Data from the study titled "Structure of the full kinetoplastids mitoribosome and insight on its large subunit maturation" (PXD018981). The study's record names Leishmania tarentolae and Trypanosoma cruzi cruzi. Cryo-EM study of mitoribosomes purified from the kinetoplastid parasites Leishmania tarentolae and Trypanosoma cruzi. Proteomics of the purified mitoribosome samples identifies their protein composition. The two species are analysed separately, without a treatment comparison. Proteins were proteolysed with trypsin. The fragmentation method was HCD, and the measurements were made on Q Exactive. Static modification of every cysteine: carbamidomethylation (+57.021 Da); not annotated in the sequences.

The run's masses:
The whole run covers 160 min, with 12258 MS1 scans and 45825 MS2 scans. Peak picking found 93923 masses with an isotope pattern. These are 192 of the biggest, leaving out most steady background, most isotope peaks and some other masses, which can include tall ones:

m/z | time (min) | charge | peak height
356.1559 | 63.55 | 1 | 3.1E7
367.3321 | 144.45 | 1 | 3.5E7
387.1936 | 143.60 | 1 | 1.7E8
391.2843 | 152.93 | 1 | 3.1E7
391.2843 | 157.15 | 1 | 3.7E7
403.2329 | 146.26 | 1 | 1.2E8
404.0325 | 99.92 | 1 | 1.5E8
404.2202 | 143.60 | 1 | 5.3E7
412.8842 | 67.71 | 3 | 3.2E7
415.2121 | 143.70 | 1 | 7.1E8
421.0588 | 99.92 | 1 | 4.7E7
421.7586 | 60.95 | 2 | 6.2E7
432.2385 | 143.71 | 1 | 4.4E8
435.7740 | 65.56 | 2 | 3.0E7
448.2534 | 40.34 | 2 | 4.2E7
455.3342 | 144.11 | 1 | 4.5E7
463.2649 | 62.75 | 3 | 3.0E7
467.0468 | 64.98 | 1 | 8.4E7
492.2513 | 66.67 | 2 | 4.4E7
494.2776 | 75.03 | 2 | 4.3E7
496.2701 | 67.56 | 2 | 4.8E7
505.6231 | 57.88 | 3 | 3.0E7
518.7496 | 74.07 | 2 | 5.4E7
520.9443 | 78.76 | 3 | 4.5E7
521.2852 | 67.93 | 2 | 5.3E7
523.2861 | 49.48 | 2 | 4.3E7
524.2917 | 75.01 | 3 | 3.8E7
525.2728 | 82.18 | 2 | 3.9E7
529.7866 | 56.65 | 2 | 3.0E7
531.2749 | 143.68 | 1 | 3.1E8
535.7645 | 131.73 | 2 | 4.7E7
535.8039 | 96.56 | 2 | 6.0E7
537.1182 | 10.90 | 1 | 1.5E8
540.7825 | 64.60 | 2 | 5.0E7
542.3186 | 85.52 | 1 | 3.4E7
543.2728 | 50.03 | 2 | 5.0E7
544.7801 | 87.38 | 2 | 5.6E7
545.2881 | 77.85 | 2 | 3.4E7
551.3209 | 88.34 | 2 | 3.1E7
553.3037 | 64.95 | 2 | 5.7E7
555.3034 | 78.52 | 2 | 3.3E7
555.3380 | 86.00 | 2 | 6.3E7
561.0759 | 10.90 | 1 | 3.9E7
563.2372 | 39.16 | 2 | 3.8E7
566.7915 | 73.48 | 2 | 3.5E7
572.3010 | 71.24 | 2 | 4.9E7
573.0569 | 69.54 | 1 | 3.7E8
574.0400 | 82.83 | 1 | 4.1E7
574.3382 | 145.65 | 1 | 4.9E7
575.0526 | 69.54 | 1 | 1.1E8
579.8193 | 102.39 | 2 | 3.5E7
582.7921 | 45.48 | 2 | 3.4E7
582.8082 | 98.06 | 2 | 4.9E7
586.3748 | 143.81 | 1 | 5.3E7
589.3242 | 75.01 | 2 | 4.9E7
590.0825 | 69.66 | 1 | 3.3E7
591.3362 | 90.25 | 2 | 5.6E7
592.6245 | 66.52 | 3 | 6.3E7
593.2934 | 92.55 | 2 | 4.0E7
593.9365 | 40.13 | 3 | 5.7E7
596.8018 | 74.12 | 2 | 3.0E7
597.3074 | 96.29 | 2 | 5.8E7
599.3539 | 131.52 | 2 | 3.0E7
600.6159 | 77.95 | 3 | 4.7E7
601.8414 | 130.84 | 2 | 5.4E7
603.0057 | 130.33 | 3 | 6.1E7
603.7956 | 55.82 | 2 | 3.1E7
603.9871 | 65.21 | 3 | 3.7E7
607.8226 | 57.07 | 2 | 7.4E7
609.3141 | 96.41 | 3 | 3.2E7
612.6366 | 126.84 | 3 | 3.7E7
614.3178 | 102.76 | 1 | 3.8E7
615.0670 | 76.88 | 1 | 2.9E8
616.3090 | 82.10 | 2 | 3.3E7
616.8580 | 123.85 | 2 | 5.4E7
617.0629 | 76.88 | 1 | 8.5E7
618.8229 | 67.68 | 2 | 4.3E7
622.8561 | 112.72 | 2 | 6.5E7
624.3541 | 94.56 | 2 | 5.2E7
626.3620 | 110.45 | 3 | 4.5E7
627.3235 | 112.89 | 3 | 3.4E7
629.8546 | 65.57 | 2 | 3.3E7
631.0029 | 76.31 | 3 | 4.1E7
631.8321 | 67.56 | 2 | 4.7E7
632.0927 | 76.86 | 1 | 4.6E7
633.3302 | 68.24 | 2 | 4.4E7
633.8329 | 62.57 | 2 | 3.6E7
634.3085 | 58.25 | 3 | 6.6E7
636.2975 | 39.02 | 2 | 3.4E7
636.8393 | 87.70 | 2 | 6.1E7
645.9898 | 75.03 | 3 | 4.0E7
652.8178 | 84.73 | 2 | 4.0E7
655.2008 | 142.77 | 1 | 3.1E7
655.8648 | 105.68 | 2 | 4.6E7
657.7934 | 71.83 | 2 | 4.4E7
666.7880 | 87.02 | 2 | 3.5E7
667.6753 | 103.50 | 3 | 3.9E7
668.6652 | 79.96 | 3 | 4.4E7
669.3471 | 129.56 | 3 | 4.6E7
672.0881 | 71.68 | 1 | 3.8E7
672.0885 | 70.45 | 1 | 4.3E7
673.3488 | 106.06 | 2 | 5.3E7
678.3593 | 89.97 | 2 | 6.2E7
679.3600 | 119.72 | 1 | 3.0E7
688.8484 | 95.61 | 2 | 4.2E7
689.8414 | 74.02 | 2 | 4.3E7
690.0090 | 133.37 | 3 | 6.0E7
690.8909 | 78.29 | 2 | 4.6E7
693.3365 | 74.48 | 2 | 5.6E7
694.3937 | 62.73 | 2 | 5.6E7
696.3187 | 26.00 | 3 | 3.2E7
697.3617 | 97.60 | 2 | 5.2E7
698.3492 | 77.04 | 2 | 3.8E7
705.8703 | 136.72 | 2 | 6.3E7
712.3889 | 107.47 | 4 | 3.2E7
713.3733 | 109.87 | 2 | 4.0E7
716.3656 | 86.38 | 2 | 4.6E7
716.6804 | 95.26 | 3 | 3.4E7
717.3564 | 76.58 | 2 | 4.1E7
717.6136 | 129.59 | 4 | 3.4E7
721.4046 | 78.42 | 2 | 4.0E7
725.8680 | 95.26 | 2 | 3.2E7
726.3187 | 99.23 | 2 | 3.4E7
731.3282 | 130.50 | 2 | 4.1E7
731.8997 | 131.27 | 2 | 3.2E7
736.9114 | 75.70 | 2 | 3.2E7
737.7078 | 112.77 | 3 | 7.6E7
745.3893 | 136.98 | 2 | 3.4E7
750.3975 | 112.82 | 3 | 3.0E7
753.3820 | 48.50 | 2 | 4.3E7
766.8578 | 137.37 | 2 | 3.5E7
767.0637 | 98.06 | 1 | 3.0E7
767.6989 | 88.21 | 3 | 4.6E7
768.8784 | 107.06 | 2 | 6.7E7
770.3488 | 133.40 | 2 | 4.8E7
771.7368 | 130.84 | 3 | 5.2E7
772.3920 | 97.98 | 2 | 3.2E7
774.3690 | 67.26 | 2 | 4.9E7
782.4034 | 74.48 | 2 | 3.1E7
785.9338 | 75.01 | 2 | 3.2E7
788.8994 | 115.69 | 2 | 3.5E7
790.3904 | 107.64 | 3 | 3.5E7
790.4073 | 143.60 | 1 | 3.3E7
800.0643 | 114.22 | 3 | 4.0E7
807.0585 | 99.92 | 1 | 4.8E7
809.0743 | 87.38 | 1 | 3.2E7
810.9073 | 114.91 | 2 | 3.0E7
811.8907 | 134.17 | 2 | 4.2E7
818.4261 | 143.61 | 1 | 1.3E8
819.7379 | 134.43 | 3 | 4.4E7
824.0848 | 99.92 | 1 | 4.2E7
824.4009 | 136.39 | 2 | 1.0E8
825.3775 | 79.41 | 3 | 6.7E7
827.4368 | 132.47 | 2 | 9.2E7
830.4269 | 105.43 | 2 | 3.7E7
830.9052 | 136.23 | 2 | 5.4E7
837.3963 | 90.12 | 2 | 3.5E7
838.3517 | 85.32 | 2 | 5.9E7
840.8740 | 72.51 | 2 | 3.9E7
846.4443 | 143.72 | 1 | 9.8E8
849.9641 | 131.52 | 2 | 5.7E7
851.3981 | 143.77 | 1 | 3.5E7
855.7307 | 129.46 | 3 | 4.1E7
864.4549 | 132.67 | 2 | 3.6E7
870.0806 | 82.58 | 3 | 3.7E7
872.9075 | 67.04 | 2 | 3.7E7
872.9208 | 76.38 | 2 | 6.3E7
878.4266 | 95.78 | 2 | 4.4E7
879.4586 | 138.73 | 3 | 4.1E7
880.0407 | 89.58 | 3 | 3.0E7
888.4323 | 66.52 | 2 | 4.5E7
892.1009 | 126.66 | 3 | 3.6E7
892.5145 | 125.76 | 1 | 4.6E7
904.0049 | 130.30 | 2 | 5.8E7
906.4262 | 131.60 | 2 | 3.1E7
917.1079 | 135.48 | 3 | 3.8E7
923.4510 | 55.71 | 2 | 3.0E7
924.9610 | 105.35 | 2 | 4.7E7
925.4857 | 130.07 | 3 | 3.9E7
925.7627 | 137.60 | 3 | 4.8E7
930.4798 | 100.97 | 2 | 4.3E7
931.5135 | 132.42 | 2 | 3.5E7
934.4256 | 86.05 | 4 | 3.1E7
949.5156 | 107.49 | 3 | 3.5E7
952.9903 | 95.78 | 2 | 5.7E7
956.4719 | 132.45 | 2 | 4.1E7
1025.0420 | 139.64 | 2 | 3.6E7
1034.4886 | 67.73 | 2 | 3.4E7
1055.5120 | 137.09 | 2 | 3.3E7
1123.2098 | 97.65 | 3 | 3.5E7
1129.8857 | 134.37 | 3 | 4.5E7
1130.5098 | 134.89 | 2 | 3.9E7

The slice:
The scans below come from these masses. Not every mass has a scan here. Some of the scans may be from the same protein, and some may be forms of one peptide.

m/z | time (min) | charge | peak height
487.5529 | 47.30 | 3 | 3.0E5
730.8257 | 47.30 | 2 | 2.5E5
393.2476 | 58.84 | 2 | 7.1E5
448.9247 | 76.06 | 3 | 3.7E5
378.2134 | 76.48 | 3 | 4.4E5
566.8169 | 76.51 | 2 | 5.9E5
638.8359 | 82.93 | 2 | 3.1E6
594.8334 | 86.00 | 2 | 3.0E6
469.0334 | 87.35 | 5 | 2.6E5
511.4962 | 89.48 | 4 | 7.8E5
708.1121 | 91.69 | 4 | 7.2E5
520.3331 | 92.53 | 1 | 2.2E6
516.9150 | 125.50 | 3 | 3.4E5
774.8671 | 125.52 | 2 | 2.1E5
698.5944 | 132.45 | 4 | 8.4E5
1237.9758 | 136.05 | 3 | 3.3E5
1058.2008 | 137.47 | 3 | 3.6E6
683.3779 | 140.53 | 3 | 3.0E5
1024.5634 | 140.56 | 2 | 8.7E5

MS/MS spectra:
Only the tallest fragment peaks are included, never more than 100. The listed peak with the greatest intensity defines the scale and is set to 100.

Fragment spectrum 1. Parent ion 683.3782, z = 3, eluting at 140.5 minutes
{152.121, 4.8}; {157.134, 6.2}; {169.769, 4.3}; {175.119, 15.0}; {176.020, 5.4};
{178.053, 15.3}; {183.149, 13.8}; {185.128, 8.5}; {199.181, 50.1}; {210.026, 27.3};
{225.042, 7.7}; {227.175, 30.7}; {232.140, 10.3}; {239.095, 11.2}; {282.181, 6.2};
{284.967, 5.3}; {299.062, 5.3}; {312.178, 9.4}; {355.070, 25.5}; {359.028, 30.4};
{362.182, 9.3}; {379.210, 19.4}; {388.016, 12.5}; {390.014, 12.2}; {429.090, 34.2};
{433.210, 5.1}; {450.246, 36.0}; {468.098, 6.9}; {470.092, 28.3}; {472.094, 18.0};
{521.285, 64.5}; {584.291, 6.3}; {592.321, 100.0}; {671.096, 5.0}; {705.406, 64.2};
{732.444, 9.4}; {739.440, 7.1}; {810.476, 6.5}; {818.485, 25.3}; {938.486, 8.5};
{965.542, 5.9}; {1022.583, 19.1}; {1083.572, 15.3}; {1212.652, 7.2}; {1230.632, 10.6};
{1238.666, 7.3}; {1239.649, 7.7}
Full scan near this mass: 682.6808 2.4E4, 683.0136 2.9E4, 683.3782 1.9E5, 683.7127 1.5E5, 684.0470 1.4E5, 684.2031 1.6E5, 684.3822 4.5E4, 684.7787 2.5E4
Annotation: y1 at 175.12, y2 at 232.14, y3 at 379.21, y4 at 450.25, y5 at 521.29, y6 at 592.32, y7 at 705.41, y8 at 818.49, y10 at 1022.58, y12 at 1238.67, b2 at 227.18, b8 at 739.44, b9 at 810.48, b12 at 1083.57, b13 at 1230.63, y3-NH3 at 362.18, a2 at 199.18, internal LA-CO at 157.13, internal LA at 185.13, internal PIA at 282.18
ID: LLASGSPIASEGFLLAAAFGR (0.99)
Source protein: SAM-dependent MTase RsmB/NOP-type domain-containing protein (LtaPh_1712800, A0A640KE08)

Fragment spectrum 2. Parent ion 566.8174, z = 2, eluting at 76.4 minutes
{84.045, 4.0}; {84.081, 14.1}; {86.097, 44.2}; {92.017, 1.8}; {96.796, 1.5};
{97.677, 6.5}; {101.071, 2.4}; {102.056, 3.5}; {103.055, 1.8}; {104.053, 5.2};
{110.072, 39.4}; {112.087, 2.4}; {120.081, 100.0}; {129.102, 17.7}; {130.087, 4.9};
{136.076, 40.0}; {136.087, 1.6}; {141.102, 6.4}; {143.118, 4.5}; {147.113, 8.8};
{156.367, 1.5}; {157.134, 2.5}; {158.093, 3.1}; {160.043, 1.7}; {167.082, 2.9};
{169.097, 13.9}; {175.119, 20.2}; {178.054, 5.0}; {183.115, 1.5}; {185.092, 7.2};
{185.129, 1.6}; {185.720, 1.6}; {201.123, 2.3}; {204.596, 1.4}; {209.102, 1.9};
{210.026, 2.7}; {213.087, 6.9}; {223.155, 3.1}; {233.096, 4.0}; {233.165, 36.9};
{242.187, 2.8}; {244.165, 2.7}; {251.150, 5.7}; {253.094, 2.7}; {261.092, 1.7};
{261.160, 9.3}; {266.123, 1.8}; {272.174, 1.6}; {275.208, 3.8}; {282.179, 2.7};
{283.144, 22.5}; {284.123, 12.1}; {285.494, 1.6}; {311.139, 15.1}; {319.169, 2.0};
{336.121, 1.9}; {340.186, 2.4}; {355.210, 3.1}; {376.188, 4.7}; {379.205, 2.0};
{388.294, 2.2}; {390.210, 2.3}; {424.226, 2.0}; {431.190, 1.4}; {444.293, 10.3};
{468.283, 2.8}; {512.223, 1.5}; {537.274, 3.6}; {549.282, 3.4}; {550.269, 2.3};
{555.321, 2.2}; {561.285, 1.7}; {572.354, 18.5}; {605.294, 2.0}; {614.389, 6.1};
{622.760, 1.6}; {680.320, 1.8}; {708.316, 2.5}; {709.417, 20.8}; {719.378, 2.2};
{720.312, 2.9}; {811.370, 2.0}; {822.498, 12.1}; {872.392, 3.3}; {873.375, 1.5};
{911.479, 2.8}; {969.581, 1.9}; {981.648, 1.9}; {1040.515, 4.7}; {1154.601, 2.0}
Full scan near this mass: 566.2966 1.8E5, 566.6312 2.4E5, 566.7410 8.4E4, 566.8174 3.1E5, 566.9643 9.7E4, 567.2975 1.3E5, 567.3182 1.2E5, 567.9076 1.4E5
Annotation: y1 at 175.12, y4 at 444.29, y5 at 572.35, y6 at 709.42, y6++ at 355.21, y7 at 822.50, y8 at 969.58, b2 at 311.14, b3 at 424.23, b4 at 561.29, y1-NH3 at 158.09, y5-NH3 at 555.32, a2 at 283.14, internal LH-CO at 223.16, internal LH at 251.15, internal HQ at 266.12, imm(Q-NH3) at 84.05, imm(L/I) at 86.10, imm(Q) at 101.07, imm(H) at 110.07, imm(R-NH3) at 112.09, imm(F) at 120.08, imm(Y) at 136.08
ID: YFLHQGLVR (0.99)
Source protein: SAM-dependent MTase RsmB/NOP-type domain-containing protein (LtaPh_1712800, A0A640KE08)
Probable second peptide in the scan: FLDPAIECHPELKK, charge 3, m/z 566.30; its peaks: y1 at 147.11, b2 at 261.16, y2 at 275.21, b3 at 376.19, y3 at 388.29, y5 at 614.39, y7 at 911.48

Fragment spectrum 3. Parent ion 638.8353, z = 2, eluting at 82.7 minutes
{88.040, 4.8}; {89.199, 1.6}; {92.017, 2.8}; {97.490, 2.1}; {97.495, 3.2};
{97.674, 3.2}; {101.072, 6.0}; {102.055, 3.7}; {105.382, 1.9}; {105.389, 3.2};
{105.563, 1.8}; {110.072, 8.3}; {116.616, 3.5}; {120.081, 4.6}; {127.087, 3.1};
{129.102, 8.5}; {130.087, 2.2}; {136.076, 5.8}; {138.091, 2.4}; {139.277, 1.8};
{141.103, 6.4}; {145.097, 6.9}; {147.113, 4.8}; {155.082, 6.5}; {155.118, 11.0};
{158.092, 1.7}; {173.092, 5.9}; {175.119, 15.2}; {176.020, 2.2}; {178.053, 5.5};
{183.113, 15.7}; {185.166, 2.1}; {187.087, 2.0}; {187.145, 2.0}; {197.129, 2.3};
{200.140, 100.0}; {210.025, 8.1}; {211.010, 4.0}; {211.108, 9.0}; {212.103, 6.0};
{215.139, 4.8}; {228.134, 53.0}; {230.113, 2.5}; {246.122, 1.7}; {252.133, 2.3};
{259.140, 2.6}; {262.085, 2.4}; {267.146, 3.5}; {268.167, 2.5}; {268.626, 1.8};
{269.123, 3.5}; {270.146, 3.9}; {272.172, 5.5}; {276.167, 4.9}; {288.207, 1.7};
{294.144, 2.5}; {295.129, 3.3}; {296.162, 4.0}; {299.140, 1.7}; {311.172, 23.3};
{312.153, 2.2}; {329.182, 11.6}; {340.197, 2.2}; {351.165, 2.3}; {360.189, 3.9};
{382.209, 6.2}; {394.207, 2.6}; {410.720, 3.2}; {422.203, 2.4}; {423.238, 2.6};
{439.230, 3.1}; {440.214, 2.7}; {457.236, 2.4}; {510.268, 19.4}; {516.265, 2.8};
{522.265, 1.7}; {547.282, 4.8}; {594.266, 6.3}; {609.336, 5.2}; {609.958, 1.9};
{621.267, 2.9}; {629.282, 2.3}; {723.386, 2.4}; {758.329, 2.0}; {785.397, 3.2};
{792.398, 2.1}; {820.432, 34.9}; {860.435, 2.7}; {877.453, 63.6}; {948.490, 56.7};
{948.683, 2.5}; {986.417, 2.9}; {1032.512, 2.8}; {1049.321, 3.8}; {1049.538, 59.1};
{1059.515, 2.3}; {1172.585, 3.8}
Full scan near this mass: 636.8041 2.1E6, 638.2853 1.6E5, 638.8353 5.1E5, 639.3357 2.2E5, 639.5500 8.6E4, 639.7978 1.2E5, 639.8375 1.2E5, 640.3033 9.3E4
Annotation: y1 at 175.12, y2 at 276.17, y3 at 423.24, y4 at 510.27, y5 at 609.34, y6 at 723.39, y7 at 820.43, y7++ at 410.72, y8 at 877.45, y8++ at 439.23, y9 at 948.49, y10 at 1049.54, b2 at 228.13, b3 at 329.18, y1-NH3 at 158.09, y2-NH3 at 259.14, y10-NH3 at 1032.51, y10-H2O++ at 516.27, b2-NH3 at 211.11, b3-H2O at 311.17, b3-NH3 at 312.15, b4-H2O at 382.21, b5-NH3 at 440.21, a2 at 200.14, internal GP-CO at 127.09, internal TA-CO at 145.10, internal GP at 155.08, internal TA at 173.09, internal LT-CO at 187.15, internal LT-H2O at 197.13, internal PN at 212.10, internal LT at 215.14, internal TAG at 230.11, internal GPN at 269.12, imm(F) at 120.08
ID: NLTAGPNVSFTR (0.99)
Source protein: SAM-dependent MTase RsmB/NOP-type domain-containing protein (LtaPh_1712800, A0A640KE08)

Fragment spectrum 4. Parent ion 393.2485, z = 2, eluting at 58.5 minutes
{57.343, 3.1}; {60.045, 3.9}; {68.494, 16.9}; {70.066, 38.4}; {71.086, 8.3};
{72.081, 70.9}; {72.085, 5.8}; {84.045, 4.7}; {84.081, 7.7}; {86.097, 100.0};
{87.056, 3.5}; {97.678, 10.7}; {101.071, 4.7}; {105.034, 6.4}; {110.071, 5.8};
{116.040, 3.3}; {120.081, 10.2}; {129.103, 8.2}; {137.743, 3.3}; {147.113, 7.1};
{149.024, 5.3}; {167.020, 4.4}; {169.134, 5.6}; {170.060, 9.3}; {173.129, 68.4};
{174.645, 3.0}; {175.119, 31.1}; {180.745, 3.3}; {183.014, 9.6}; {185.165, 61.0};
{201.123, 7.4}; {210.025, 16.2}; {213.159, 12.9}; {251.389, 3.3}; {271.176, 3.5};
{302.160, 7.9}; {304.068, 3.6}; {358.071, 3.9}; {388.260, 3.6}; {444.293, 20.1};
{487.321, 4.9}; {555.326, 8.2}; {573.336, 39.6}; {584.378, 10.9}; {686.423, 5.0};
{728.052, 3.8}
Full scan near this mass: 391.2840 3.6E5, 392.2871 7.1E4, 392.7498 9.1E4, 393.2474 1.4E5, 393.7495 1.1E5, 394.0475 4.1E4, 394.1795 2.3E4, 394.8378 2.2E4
Annotation: y1 at 175.12, y4 at 444.29, y5 at 573.34, y6 at 686.42, b2 at 213.16, y2-NH3 at 271.18, y5-H2O at 555.33, a2 at 185.17, imm(V) at 72.08, imm(E-H2O) at 84.05, imm(L/I) at 86.10
ID: VIEGVLR (0.80)
Source protein: SAM-dependent MTase RsmB/NOP-type domain-containing protein (LtaPh_1712800, A0A640KE08), if the peptide is right

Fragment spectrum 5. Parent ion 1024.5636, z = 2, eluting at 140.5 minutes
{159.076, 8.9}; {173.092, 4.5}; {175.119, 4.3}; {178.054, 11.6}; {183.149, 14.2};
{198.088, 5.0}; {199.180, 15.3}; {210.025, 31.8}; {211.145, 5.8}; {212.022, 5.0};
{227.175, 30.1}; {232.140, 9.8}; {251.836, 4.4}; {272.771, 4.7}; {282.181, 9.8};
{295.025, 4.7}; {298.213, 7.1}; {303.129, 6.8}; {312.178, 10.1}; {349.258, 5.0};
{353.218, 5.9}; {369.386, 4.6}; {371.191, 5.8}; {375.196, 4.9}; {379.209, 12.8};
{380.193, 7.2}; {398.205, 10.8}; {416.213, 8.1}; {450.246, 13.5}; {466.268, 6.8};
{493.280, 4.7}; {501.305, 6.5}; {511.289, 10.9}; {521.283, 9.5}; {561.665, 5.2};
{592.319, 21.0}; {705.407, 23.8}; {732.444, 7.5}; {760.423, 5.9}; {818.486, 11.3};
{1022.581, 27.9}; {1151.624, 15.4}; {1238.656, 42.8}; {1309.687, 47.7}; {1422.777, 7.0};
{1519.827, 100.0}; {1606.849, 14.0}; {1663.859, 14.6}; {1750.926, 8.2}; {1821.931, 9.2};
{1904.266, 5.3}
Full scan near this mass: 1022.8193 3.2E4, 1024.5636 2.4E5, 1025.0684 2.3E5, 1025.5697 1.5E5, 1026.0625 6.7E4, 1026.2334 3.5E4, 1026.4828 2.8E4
Same neutral mass as scan 1, at another charge and at about the same time. The peaks in common include scan 1's y3, y4, y5, y6, y7, y8, y10 and y12.
Annotation: y1 at 175.12, y2 at 232.14, y3 at 379.21, y4 at 450.25, y5 at 521.28, y6 at 592.32, y7 at 705.41, y8 at 818.49, y10 at 1022.58, y11 at 1151.62, y12 at 1238.66, y13 at 1309.69, y14 at 1422.78, y15 at 1519.83, y15++ at 760.42, y16 at 1606.85, y17 at 1663.86, y18 at 1750.93, y19 at 1821.93, b2 at 227.18, b3 at 298.21, b6-H2O at 511.29, a2 at 199.18, internal AS at 159.08, internal PI-CO at 183.15, internal PI at 211.15, internal PIA at 282.18, internal ASGS at 303.13
ID: LLASGSPIASEGFLLAAAFGR (0.99)
Source protein: SAM-dependent MTase RsmB/NOP-type domain-containing protein (LtaPh_1712800, A0A640KE08)

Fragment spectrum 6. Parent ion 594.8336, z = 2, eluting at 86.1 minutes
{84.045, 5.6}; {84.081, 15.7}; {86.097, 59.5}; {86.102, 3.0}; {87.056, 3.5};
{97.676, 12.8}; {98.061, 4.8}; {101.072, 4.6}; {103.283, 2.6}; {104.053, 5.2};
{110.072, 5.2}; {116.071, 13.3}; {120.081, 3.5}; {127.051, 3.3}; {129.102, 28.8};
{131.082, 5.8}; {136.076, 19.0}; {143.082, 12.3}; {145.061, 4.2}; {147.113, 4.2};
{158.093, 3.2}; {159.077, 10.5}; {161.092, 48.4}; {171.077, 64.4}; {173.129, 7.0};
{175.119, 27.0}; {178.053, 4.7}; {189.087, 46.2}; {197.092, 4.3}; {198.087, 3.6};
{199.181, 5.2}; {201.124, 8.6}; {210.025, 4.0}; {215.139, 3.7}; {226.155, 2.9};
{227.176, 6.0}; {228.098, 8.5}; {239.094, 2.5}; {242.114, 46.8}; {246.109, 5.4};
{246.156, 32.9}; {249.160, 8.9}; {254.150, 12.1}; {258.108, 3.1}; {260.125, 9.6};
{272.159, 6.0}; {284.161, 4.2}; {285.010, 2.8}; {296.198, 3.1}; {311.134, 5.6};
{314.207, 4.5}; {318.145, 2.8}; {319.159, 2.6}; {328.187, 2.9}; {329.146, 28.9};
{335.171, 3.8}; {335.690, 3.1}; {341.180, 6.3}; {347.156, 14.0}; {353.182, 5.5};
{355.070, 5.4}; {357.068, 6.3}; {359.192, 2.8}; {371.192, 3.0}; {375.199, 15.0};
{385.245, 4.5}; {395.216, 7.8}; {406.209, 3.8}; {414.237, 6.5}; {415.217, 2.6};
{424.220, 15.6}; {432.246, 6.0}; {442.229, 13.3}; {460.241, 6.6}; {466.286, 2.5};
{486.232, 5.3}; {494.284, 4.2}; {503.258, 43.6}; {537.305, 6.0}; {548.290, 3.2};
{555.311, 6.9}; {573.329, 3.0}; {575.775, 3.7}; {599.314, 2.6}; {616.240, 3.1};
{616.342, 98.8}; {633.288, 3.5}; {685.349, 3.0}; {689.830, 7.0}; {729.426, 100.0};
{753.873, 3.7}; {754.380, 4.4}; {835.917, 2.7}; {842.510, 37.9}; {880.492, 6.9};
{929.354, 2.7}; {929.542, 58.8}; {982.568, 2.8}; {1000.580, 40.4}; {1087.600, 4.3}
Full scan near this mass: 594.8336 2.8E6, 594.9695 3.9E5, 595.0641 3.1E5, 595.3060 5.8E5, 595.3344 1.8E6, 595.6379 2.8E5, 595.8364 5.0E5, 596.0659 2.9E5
Annotation: y1 at 175.12, y2 at 246.16, y3 at 375.20, y4 at 503.26, y5 at 616.34, y6 at 729.43, y7 at 842.51, y8 at 929.54, y9 at 1000.58, b2 at 189.09, b3 at 260.13, b4 at 347.16, b5 at 460.24, b6 at 573.33, y1-NH3 at 158.09, y4-NH3 at 486.23, y5-NH3 at 599.31, y9-H2O at 982.57, b2-H2O at 171.08, b3-H2O at 242.11, b4-H2O at 329.15, b5-H2O at 442.23, b6-H2O at 555.31, a2 at 161.09, a4 at 319.16, a5 at 432.25, internal SA-CO at 131.08, internal SA at 159.08, internal SL-CO at 173.13, internal LL-CO at 199.18, internal SL at 201.12, internal LL at 227.18, internal SAS-H2O at 228.10, internal SAS at 246.11, internal ASL-H2O at 254.15, internal QE at 258.11, internal ASL at 272.16, internal SLL-H2O at 296.20, internal SLL at 314.21, internal LQE-H2O at 353.18, internal SASL at 359.19, internal LQE at 371.19, internal ASLL at 385.25, imm(E-H2O) at 84.05, imm(L/I) at 86.10, imm(Q) at 101.07
ID: TSASLLLQEAR (0.99)
Source protein: SAM-dependent MTase RsmB/NOP-type domain-containing protein (LtaPh_1712800, A0A640KE08)

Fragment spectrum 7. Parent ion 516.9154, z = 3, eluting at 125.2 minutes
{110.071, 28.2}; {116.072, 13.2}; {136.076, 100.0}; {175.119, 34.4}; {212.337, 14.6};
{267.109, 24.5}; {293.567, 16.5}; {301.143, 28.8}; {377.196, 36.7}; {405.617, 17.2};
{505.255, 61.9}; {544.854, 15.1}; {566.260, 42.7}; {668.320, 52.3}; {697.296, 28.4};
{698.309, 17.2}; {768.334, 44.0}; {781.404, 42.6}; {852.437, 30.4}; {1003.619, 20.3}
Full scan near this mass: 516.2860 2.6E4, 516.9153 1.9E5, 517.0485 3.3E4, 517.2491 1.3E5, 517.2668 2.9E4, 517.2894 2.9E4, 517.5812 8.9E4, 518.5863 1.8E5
Annotation: y1 at 175.12, y3 at 377.20, y4 at 505.26, y5 at 668.32, y6 at 781.40, y7 at 852.44, b2 at 267.11, b5 at 566.26, b6 at 697.30, b7 at 768.33, imm(H) at 110.07, imm(Y) at 136.08
ID: HEGELMALYQAMR (0.99)
Source protein: SAM-dependent MTase RsmB/NOP-type domain-containing protein (LtaPh_1712800, A0A640KE08)

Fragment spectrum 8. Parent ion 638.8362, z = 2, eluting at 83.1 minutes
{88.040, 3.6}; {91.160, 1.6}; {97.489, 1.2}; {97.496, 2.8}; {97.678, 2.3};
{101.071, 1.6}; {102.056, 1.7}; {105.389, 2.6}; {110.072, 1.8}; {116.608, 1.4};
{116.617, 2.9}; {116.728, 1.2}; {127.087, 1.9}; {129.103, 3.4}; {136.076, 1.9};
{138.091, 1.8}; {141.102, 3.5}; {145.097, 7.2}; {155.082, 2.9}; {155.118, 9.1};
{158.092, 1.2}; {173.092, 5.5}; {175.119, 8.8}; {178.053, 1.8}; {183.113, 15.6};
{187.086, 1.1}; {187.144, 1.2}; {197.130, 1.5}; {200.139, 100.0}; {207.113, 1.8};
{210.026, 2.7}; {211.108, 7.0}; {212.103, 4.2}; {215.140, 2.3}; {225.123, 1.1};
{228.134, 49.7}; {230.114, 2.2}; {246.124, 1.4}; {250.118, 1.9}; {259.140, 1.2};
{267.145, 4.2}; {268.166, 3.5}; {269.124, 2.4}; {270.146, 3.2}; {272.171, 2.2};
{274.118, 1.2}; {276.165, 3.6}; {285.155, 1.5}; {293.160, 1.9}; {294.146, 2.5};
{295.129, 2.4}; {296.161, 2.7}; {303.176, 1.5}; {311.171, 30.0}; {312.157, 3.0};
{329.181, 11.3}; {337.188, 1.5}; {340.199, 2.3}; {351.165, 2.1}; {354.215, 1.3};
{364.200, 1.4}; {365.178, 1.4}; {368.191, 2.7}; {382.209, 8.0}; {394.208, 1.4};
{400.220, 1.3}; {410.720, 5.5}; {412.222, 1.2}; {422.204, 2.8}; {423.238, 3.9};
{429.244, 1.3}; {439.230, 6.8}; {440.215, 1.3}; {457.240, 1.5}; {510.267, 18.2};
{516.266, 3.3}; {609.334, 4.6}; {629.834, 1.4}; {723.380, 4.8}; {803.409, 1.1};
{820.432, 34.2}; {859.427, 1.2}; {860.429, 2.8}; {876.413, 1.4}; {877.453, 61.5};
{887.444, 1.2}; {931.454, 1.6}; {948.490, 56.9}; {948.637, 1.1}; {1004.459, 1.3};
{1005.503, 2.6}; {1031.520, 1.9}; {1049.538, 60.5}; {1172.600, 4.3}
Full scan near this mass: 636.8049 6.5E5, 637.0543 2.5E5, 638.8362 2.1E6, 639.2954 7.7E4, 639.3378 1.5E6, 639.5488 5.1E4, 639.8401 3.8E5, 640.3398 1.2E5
Same precursor as scan 3 and at about the same time. Shared peaks include scan 3's y5, y6, y7, y7++, y8, y8++, y9 and y10.
Annotation: y1 at 175.12, y2 at 276.17, y3 at 423.24, y4 at 510.27, y5 at 609.33, y6 at 723.38, y7 at 820.43, y7++ at 410.72, y8 at 877.45, y8++ at 439.23, y9 at 948.49, y10 at 1049.54, b2 at 228.13, b3 at 329.18, b4 at 400.22, b5 at 457.24, y1-NH3 at 158.09, y2-NH3 at 259.14, y7-NH3 at 803.41, y8-NH3 at 860.43, y10-H2O at 1031.52, y10-H2O++ at 516.27, b2-NH3 at 211.11, b3-H2O at 311.17, b3-NH3 at 312.16, b4-H2O at 382.21, b5-NH3 at 440.22, a2 at 200.14, a5 at 429.24, prec-H2O++ at 629.83, internal GP-CO at 127.09, internal TA-CO at 145.10, internal GP at 155.08, internal TA at 173.09, internal LT-CO at 187.14, internal LT-H2O at 197.13, internal PN at 212.10, internal LT at 215.14, internal TAG at 230.11, internal GPN at 269.12, internal GPNV at 368.19
ID: NLTAGPNVSFTR (0.99)
Source protein: SAM-dependent MTase RsmB/NOP-type domain-containing protein (LtaPh_1712800, A0A640KE08)

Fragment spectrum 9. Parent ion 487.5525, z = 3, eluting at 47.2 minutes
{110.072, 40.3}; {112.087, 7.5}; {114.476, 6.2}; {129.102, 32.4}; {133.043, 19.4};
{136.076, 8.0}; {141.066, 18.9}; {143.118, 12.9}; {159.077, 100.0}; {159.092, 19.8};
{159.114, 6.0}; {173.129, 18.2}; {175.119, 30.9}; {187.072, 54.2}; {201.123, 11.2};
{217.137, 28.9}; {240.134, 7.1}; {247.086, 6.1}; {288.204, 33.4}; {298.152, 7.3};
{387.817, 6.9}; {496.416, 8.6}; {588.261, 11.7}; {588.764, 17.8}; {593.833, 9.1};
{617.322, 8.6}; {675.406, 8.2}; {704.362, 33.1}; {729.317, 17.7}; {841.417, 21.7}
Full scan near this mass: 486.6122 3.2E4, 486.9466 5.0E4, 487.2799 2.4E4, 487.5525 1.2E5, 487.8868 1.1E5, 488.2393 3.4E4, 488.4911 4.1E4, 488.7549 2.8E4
Annotation: y1 at 175.12, y2 at 288.20, y5 at 617.32, y6 at 704.36, y7 at 841.42, y10++ at 588.26, b2 at 187.07, a2 at 159.08, imm(H) at 110.07, imm(R-NH3) at 112.09, imm(C(cam)) at 133.04
ID: DAVSSCHSAEELR (0.99)
Source protein: SAM-dependent MTase RsmB/NOP-type domain-containing protein (LtaPh_1712800, A0A640KE08)

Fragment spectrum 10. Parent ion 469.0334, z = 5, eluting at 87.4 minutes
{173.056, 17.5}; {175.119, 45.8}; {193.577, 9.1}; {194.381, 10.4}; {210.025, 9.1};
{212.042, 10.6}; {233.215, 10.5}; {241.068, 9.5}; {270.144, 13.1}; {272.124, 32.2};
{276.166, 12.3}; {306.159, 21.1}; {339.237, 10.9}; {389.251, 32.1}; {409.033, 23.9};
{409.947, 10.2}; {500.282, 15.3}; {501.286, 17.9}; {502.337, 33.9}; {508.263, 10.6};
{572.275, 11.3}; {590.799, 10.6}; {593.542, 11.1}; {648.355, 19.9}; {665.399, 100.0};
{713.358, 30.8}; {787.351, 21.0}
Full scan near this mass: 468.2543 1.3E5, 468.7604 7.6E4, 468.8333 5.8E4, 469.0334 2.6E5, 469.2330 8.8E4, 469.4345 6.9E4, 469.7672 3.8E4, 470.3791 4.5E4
Annotation: y1 at 175.12, y2 at 306.16, y6 at 787.35, y9++ at 572.28, b7 at 713.36
ID: AARGELDHIFSPMKSEQHMR picked at isotope +1 (0.90)
Source protein: SAM-dependent MTase RsmB/NOP-type domain-containing protein (LtaPh_1712800, A0A640KE08)

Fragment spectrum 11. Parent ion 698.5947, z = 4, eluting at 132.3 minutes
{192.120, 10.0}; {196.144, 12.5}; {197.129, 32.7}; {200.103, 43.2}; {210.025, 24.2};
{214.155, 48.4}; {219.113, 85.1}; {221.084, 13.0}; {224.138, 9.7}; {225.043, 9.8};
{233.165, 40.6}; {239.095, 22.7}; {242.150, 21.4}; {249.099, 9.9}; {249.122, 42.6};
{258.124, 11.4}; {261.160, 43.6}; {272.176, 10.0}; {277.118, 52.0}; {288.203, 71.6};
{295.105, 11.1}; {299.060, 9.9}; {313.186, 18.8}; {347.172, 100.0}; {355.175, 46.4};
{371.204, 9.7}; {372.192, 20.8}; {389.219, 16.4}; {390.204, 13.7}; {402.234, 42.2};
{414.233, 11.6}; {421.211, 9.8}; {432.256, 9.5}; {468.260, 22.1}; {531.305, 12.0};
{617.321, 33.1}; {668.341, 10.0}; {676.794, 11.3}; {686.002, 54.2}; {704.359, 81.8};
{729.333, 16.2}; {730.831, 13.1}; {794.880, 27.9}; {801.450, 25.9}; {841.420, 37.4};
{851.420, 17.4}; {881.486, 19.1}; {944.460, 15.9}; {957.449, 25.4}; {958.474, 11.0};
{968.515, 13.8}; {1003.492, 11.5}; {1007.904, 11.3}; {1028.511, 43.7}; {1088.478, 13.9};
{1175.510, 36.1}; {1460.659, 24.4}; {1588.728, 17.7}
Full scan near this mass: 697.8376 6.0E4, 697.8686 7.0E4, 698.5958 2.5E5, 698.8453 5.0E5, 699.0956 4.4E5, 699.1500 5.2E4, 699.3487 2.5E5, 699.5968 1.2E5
Compared with scan 9, this peptide measures about 1330.71 Da heavier. Recurring here: that scan's y2, y5, y6 and y7.
Annotation: y2 at 288.20, y5 at 617.32, y6 at 704.36, y7 at 841.42, y7++ at 421.21, y9 at 1088.48, y10 at 1175.51, y13 at 1460.66, y13++ at 730.83, y14 at 1588.73, y14++ at 794.88, y15++ at 851.42, y16++ at 944.46, y18++ at 1028.51, y18+++ at 686.00, b2 at 219.11, b3 at 347.17, internal AQ at 200.10, internal QL-CO at 214.16, internal LF-CO at 233.17, internal QL at 242.15, internal FE-CO at 249.12, internal AW at 258.12, internal LF at 261.16, internal FE at 277.12, internal AQL at 313.19, internal PAW at 355.18, internal LFE-H2O at 372.19, internal QLF at 389.22, internal LFE at 390.20, internal KDAV at 414.23, internal PAWI at 468.26
ID: FAQLFEPAWIKDAVSSCHSAEELR (0.99)
Source protein: SAM-dependent MTase RsmB/NOP-type domain-containing protein (LtaPh_1712800, A0A640KE08)

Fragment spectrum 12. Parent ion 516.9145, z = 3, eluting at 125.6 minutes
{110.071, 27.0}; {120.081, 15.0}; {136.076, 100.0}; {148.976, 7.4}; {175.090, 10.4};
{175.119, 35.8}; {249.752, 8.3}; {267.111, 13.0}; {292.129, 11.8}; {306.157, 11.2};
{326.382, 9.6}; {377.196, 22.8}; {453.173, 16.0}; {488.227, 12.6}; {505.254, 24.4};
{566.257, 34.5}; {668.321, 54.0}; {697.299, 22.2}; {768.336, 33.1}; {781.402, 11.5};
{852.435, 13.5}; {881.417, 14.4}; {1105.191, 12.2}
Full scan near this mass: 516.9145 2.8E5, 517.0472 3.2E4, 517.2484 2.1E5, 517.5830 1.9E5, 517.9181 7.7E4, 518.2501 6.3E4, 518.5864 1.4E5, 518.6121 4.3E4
The same precursor as scan 7 and at about the same time. Recurring here: scan 7's b6, b7, y1, y3, y4, y5, y6 and y7.
Annotation: y1 at 175.12, y2 at 306.16, y3 at 377.20, y4 at 505.25, y5 at 668.32, y6 at 781.40, y7 at 852.44, b2 at 267.11, b4 at 453.17, b5 at 566.26, b6 at 697.30, b7 at 768.34, b8 at 881.42, y4-NH3 at 488.23, internal YQ at 292.13, imm(H) at 110.07, imm(Y) at 136.08
ID: HEGELMALYQAMR (0.99)
Source protein: SAM-dependent MTase RsmB/NOP-type domain-containing protein (LtaPh_1712800, A0A640KE08)

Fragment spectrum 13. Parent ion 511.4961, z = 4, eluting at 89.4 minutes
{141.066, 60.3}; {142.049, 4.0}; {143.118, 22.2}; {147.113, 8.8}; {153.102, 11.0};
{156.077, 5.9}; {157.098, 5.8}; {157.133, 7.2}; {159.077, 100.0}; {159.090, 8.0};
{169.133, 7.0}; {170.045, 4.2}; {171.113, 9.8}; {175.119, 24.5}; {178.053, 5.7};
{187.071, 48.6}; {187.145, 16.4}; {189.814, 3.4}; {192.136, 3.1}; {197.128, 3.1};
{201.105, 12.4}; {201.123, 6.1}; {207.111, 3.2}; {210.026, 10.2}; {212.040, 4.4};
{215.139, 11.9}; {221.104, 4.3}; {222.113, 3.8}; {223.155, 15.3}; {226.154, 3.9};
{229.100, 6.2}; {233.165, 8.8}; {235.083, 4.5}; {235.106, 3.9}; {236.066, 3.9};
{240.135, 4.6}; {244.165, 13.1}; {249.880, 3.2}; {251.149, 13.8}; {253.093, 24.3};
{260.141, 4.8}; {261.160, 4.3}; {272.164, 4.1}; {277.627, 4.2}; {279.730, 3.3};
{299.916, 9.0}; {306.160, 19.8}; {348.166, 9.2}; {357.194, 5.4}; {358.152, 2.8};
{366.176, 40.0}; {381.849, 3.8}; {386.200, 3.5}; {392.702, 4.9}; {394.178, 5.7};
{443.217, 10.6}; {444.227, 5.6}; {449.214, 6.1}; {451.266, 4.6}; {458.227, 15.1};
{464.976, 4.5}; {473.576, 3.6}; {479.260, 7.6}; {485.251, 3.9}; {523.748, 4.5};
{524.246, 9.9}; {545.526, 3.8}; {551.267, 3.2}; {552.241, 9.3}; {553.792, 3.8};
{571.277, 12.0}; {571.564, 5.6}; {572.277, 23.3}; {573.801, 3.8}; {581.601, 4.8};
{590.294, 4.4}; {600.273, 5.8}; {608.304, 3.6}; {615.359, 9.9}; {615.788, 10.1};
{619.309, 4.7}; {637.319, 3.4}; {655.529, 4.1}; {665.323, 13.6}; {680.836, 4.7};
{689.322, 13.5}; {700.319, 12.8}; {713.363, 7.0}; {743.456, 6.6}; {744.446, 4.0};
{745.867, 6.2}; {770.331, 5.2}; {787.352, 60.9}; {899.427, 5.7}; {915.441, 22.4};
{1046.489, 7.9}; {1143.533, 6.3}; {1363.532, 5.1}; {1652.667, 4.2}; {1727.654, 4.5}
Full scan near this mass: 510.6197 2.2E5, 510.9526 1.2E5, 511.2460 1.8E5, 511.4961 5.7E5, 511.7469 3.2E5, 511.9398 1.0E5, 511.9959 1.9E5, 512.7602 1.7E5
Annotation: y1 at 175.12, y2 at 306.16, y3 at 443.22, y3++ at 222.11, y4 at 571.28, y5 at 700.32, y6 at 787.35, y6++ at 394.18, y7 at 915.44, y7++ at 458.23, y8 at 1046.49, y8++ at 523.75, y9 at 1143.53, y9++ at 572.28, y9+++ at 381.85, y10++ at 615.79, y11++ at 689.32, y12++ at 745.87, y14+++ at 581.60, y15+++ at 619.31, b2 at 187.07, b5 at 552.24, b6 at 665.32, b8 at 899.43, y4-NH3++ at 277.63, y6-NH3 at 770.33, a2 at 159.08, a3 at 272.16, a5 at 524.25, internal PM-CO at 201.11, internal FS-CO at 207.11, internal HI-CO at 223.16, internal PM at 229.10, internal IF-CO at 233.17, internal FS at 235.11, internal HI at 251.15, internal DH at 253.09, internal MK at 260.14, internal IF at 261.16, internal PMK at 357.19, internal LDH at 366.18, internal SPMK at 444.23, internal LDHI at 479.26, internal HIFS at 485.25
ID: GELDHIFSPMKSEQHMR picked at isotope +1 (0.99)
Source protein: SAM-dependent MTase RsmB/NOP-type domain-containing protein (LtaPh_1712800, A0A640KE08)

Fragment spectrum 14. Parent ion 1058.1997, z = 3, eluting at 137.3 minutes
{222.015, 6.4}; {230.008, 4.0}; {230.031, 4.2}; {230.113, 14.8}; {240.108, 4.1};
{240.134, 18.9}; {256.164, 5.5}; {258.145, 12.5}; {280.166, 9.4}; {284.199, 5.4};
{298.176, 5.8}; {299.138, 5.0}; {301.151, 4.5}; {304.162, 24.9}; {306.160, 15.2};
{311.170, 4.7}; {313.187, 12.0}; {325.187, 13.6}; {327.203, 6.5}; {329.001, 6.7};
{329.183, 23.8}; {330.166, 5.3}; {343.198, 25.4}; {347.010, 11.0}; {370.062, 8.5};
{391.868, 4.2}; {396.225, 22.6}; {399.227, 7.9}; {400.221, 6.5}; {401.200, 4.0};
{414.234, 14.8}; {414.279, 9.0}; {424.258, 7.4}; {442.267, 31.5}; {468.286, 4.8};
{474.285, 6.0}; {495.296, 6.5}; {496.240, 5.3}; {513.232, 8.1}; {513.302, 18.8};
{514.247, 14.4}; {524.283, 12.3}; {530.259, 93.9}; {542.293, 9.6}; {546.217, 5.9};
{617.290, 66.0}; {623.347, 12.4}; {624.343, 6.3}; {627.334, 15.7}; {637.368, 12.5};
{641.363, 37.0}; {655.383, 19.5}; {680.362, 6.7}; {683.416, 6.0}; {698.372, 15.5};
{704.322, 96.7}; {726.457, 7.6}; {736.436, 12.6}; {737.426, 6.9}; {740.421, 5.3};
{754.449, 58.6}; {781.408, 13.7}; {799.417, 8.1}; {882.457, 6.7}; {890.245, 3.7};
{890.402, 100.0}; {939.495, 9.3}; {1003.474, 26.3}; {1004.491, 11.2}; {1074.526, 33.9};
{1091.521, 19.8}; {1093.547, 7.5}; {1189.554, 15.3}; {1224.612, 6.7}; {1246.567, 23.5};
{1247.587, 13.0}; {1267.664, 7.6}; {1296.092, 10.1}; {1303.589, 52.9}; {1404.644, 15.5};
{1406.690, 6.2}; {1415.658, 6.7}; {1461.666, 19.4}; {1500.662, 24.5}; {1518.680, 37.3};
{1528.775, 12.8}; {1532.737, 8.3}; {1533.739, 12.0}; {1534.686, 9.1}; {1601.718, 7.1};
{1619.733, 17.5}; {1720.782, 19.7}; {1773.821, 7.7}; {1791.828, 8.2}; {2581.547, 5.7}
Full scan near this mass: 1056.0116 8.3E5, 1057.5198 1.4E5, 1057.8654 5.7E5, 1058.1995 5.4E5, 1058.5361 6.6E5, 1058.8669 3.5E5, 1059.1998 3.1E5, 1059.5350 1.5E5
Annotation: y2 at 304.16, y4 at 530.26, y5 at 617.29, y6 at 704.32, y7 at 890.40, y9 at 1074.53, y10 at 1189.55, y11 at 1246.57, y12 at 1303.59, y13 at 1404.64, y14 at 1461.67, y15 at 1518.68, y16 at 1619.73, y17 at 1720.78, y18 at 1791.83, b3 at 258.15, b4 at 329.18, b5 at 442.27, b6 at 513.30, b7 at 641.36, b8 at 754.45, y4-NH3 at 513.23, y15-H2O at 1500.66, y16-H2O at 1601.72, y18-H2O at 1773.82, b3-H2O at 240.13, b4-H2O at 311.17, b5-H2O at 424.26, b6-H2O at 495.30, b7-H2O at 623.35, b7-NH3 at 624.34, b8-H2O at 736.44, b8-NH3 at 737.43, a8 at 726.46, internal SAA at 230.11, internal AAL at 256.16, internal LPS-H2O at 280.17, internal LPS at 298.18, internal LAQ at 313.19, internal AALA at 327.20, internal LTD at 330.17, internal SAAL at 343.20, internal PSLT at 399.23, internal PSLTDL at 627.33
ID: VSAALAQLPSLTDLATTGGTGGDALWSSPEER picked at isotope +1 (0.99)
Source protein: SAM-dependent MTase RsmB/NOP-type domain-containing protein (LtaPh_1712800, A0A640KE08)

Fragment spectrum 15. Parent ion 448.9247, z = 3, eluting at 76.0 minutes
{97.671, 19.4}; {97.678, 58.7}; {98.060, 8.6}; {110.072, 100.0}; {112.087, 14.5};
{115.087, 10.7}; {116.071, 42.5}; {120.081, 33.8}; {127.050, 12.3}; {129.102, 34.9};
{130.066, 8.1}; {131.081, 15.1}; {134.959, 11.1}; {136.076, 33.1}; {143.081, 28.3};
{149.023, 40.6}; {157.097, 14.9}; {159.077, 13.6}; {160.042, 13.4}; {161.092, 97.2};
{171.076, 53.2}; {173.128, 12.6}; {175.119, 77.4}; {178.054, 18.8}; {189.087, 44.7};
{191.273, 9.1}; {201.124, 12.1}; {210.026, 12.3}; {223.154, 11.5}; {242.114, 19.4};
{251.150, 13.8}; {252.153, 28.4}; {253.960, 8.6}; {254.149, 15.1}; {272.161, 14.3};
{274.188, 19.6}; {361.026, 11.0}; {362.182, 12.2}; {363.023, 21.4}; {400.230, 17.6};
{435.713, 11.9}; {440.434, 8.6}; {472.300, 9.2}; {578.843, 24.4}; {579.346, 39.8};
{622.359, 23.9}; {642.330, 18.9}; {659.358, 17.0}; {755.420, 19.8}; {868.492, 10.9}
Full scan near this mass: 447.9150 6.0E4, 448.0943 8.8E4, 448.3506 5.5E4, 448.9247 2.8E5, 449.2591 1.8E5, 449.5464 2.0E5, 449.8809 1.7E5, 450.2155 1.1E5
Against scan 6, the neutral mass is about 156.10 Da heavier. The peaks in common include scan 6's b2 and y1. Moved by the same mass: that scan's y4 to 659.36 (y5 here).
Annotation: y1 at 175.12, y5 at 659.36, y10++ at 578.84, y11++ at 622.36, b2 at 189.09, y5-NH3 at 642.33, y6-NH3 at 755.42, y7-NH3 at 868.49, b2-H2O at 171.08, b3-H2O at 242.11, a2 at 161.09, internal ASL-H2O at 254.15, internal ASL at 272.16, imm(R-NH3) at 112.09
ID: TSASLLLQEARR (0.80)
Source protein: SAM-dependent MTase RsmB/NOP-type domain-containing protein (LtaPh_1712800, A0A640KE08), if the peptide is right

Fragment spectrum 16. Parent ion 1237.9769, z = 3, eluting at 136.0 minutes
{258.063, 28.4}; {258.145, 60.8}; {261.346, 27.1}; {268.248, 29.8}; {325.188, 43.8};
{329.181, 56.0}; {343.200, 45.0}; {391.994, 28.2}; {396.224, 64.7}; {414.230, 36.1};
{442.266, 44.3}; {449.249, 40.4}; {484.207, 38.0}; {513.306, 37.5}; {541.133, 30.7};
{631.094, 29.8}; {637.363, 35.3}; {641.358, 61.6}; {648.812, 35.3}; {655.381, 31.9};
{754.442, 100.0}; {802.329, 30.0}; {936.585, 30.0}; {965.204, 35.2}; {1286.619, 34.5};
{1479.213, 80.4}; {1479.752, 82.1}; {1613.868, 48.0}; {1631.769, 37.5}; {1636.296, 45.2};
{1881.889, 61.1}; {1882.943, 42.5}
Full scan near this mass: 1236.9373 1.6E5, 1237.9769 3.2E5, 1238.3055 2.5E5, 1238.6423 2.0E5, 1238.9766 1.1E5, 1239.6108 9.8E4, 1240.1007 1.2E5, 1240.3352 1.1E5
Annotation: y15 at 1613.87, y30++ at 1479.21, b3 at 258.15, b4 at 329.18, b5 at 442.27, b6 at 513.31, b7 at 641.36, b8 at 754.44, internal SAAL at 343.20
ID: VSAALAQLPSLTDLATTGGTGGDALWSSPEERAAAGLR picked at isotope +1 (0.60)
Source protein: SAM-dependent MTase RsmB/NOP-type domain-containing protein (LtaPh_1712800, A0A640KE08), if the peptide is right

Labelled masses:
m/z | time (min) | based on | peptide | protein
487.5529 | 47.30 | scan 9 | DAVSSCHSAEELR | SAM-dependent MTase RsmB/NOP-type domain-containing protein (A0A640KE08)
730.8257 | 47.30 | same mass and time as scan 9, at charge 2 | DAVSSCHSAEELR | SAM-dependent MTase RsmB/NOP-type domain-containing protein (A0A640KE08)
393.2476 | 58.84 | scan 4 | VIEGVLR (uncertain) | SAM-dependent MTase RsmB/NOP-type domain-containing protein (A0A640KE08), if the peptide is right
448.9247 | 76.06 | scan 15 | TSASLLLQEARR (uncertain) | SAM-dependent MTase RsmB/NOP-type domain-containing protein (A0A640KE08), if the peptide is right
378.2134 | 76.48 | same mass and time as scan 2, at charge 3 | YFLHQGLVR | SAM-dependent MTase RsmB/NOP-type domain-containing protein (A0A640KE08)
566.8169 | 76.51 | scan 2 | YFLHQGLVR | SAM-dependent MTase RsmB/NOP-type domain-containing protein (A0A640KE08)
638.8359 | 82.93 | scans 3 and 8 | NLTAGPNVSFTR | SAM-dependent MTase RsmB/NOP-type domain-containing protein (A0A640KE08)
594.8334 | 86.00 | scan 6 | TSASLLLQEAR | SAM-dependent MTase RsmB/NOP-type domain-containing protein (A0A640KE08)
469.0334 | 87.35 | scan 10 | AARGELDHIFSPMKSEQHMR picked at isotope +1 | SAM-dependent MTase RsmB/NOP-type domain-containing protein (A0A640KE08)
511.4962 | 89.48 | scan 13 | GELDHIFSPMKSEQHMR picked at isotope +1 | SAM-dependent MTase RsmB/NOP-type domain-containing protein (A0A640KE08)
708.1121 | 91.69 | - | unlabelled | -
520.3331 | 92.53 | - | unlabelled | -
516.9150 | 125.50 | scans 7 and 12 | HEGELMALYQAMR | SAM-dependent MTase RsmB/NOP-type domain-containing protein (A0A640KE08)
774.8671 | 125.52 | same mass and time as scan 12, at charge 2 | HEGELMALYQAMR | SAM-dependent MTase RsmB/NOP-type domain-containing protein (A0A640KE08)
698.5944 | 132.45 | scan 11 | FAQLFEPAWIKDAVSSCHSAEELR | SAM-dependent MTase RsmB/NOP-type domain-containing protein (A0A640KE08)
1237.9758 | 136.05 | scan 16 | VSAALAQLPSLTDLATTGGTGGDALWSSPEERAAAGLR picked at isotope +1 (uncertain) | SAM-dependent MTase RsmB/NOP-type domain-containing protein (A0A640KE08), if the peptide is right
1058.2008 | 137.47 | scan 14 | VSAALAQLPSLTDLATTGGTGGDALWSSPEER picked at isotope +1 | SAM-dependent MTase RsmB/NOP-type domain-containing protein (A0A640KE08)
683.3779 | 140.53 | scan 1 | LLASGSPIASEGFLLAAAFGR | SAM-dependent MTase RsmB/NOP-type domain-containing protein (A0A640KE08)
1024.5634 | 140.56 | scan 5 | LLASGSPIASEGFLLAAAFGR | SAM-dependent MTase RsmB/NOP-type domain-containing protein (A0A640KE08)

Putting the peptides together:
- Scans 1, 2, 3, 5, 6, 7, 8, 9, 10, 11, 12, 13 and 14: 10 peptides of SAM-dependent MTase RsmB/NOP-type domain-containing protein (LtaPh_1712800, A0A640KE08). These scans cover residues 15-34, 68-78, 102-125, 138-158, 220-251 and 265-298 of its 1172 residues. Scans 4, 15 and 16 may belong here too.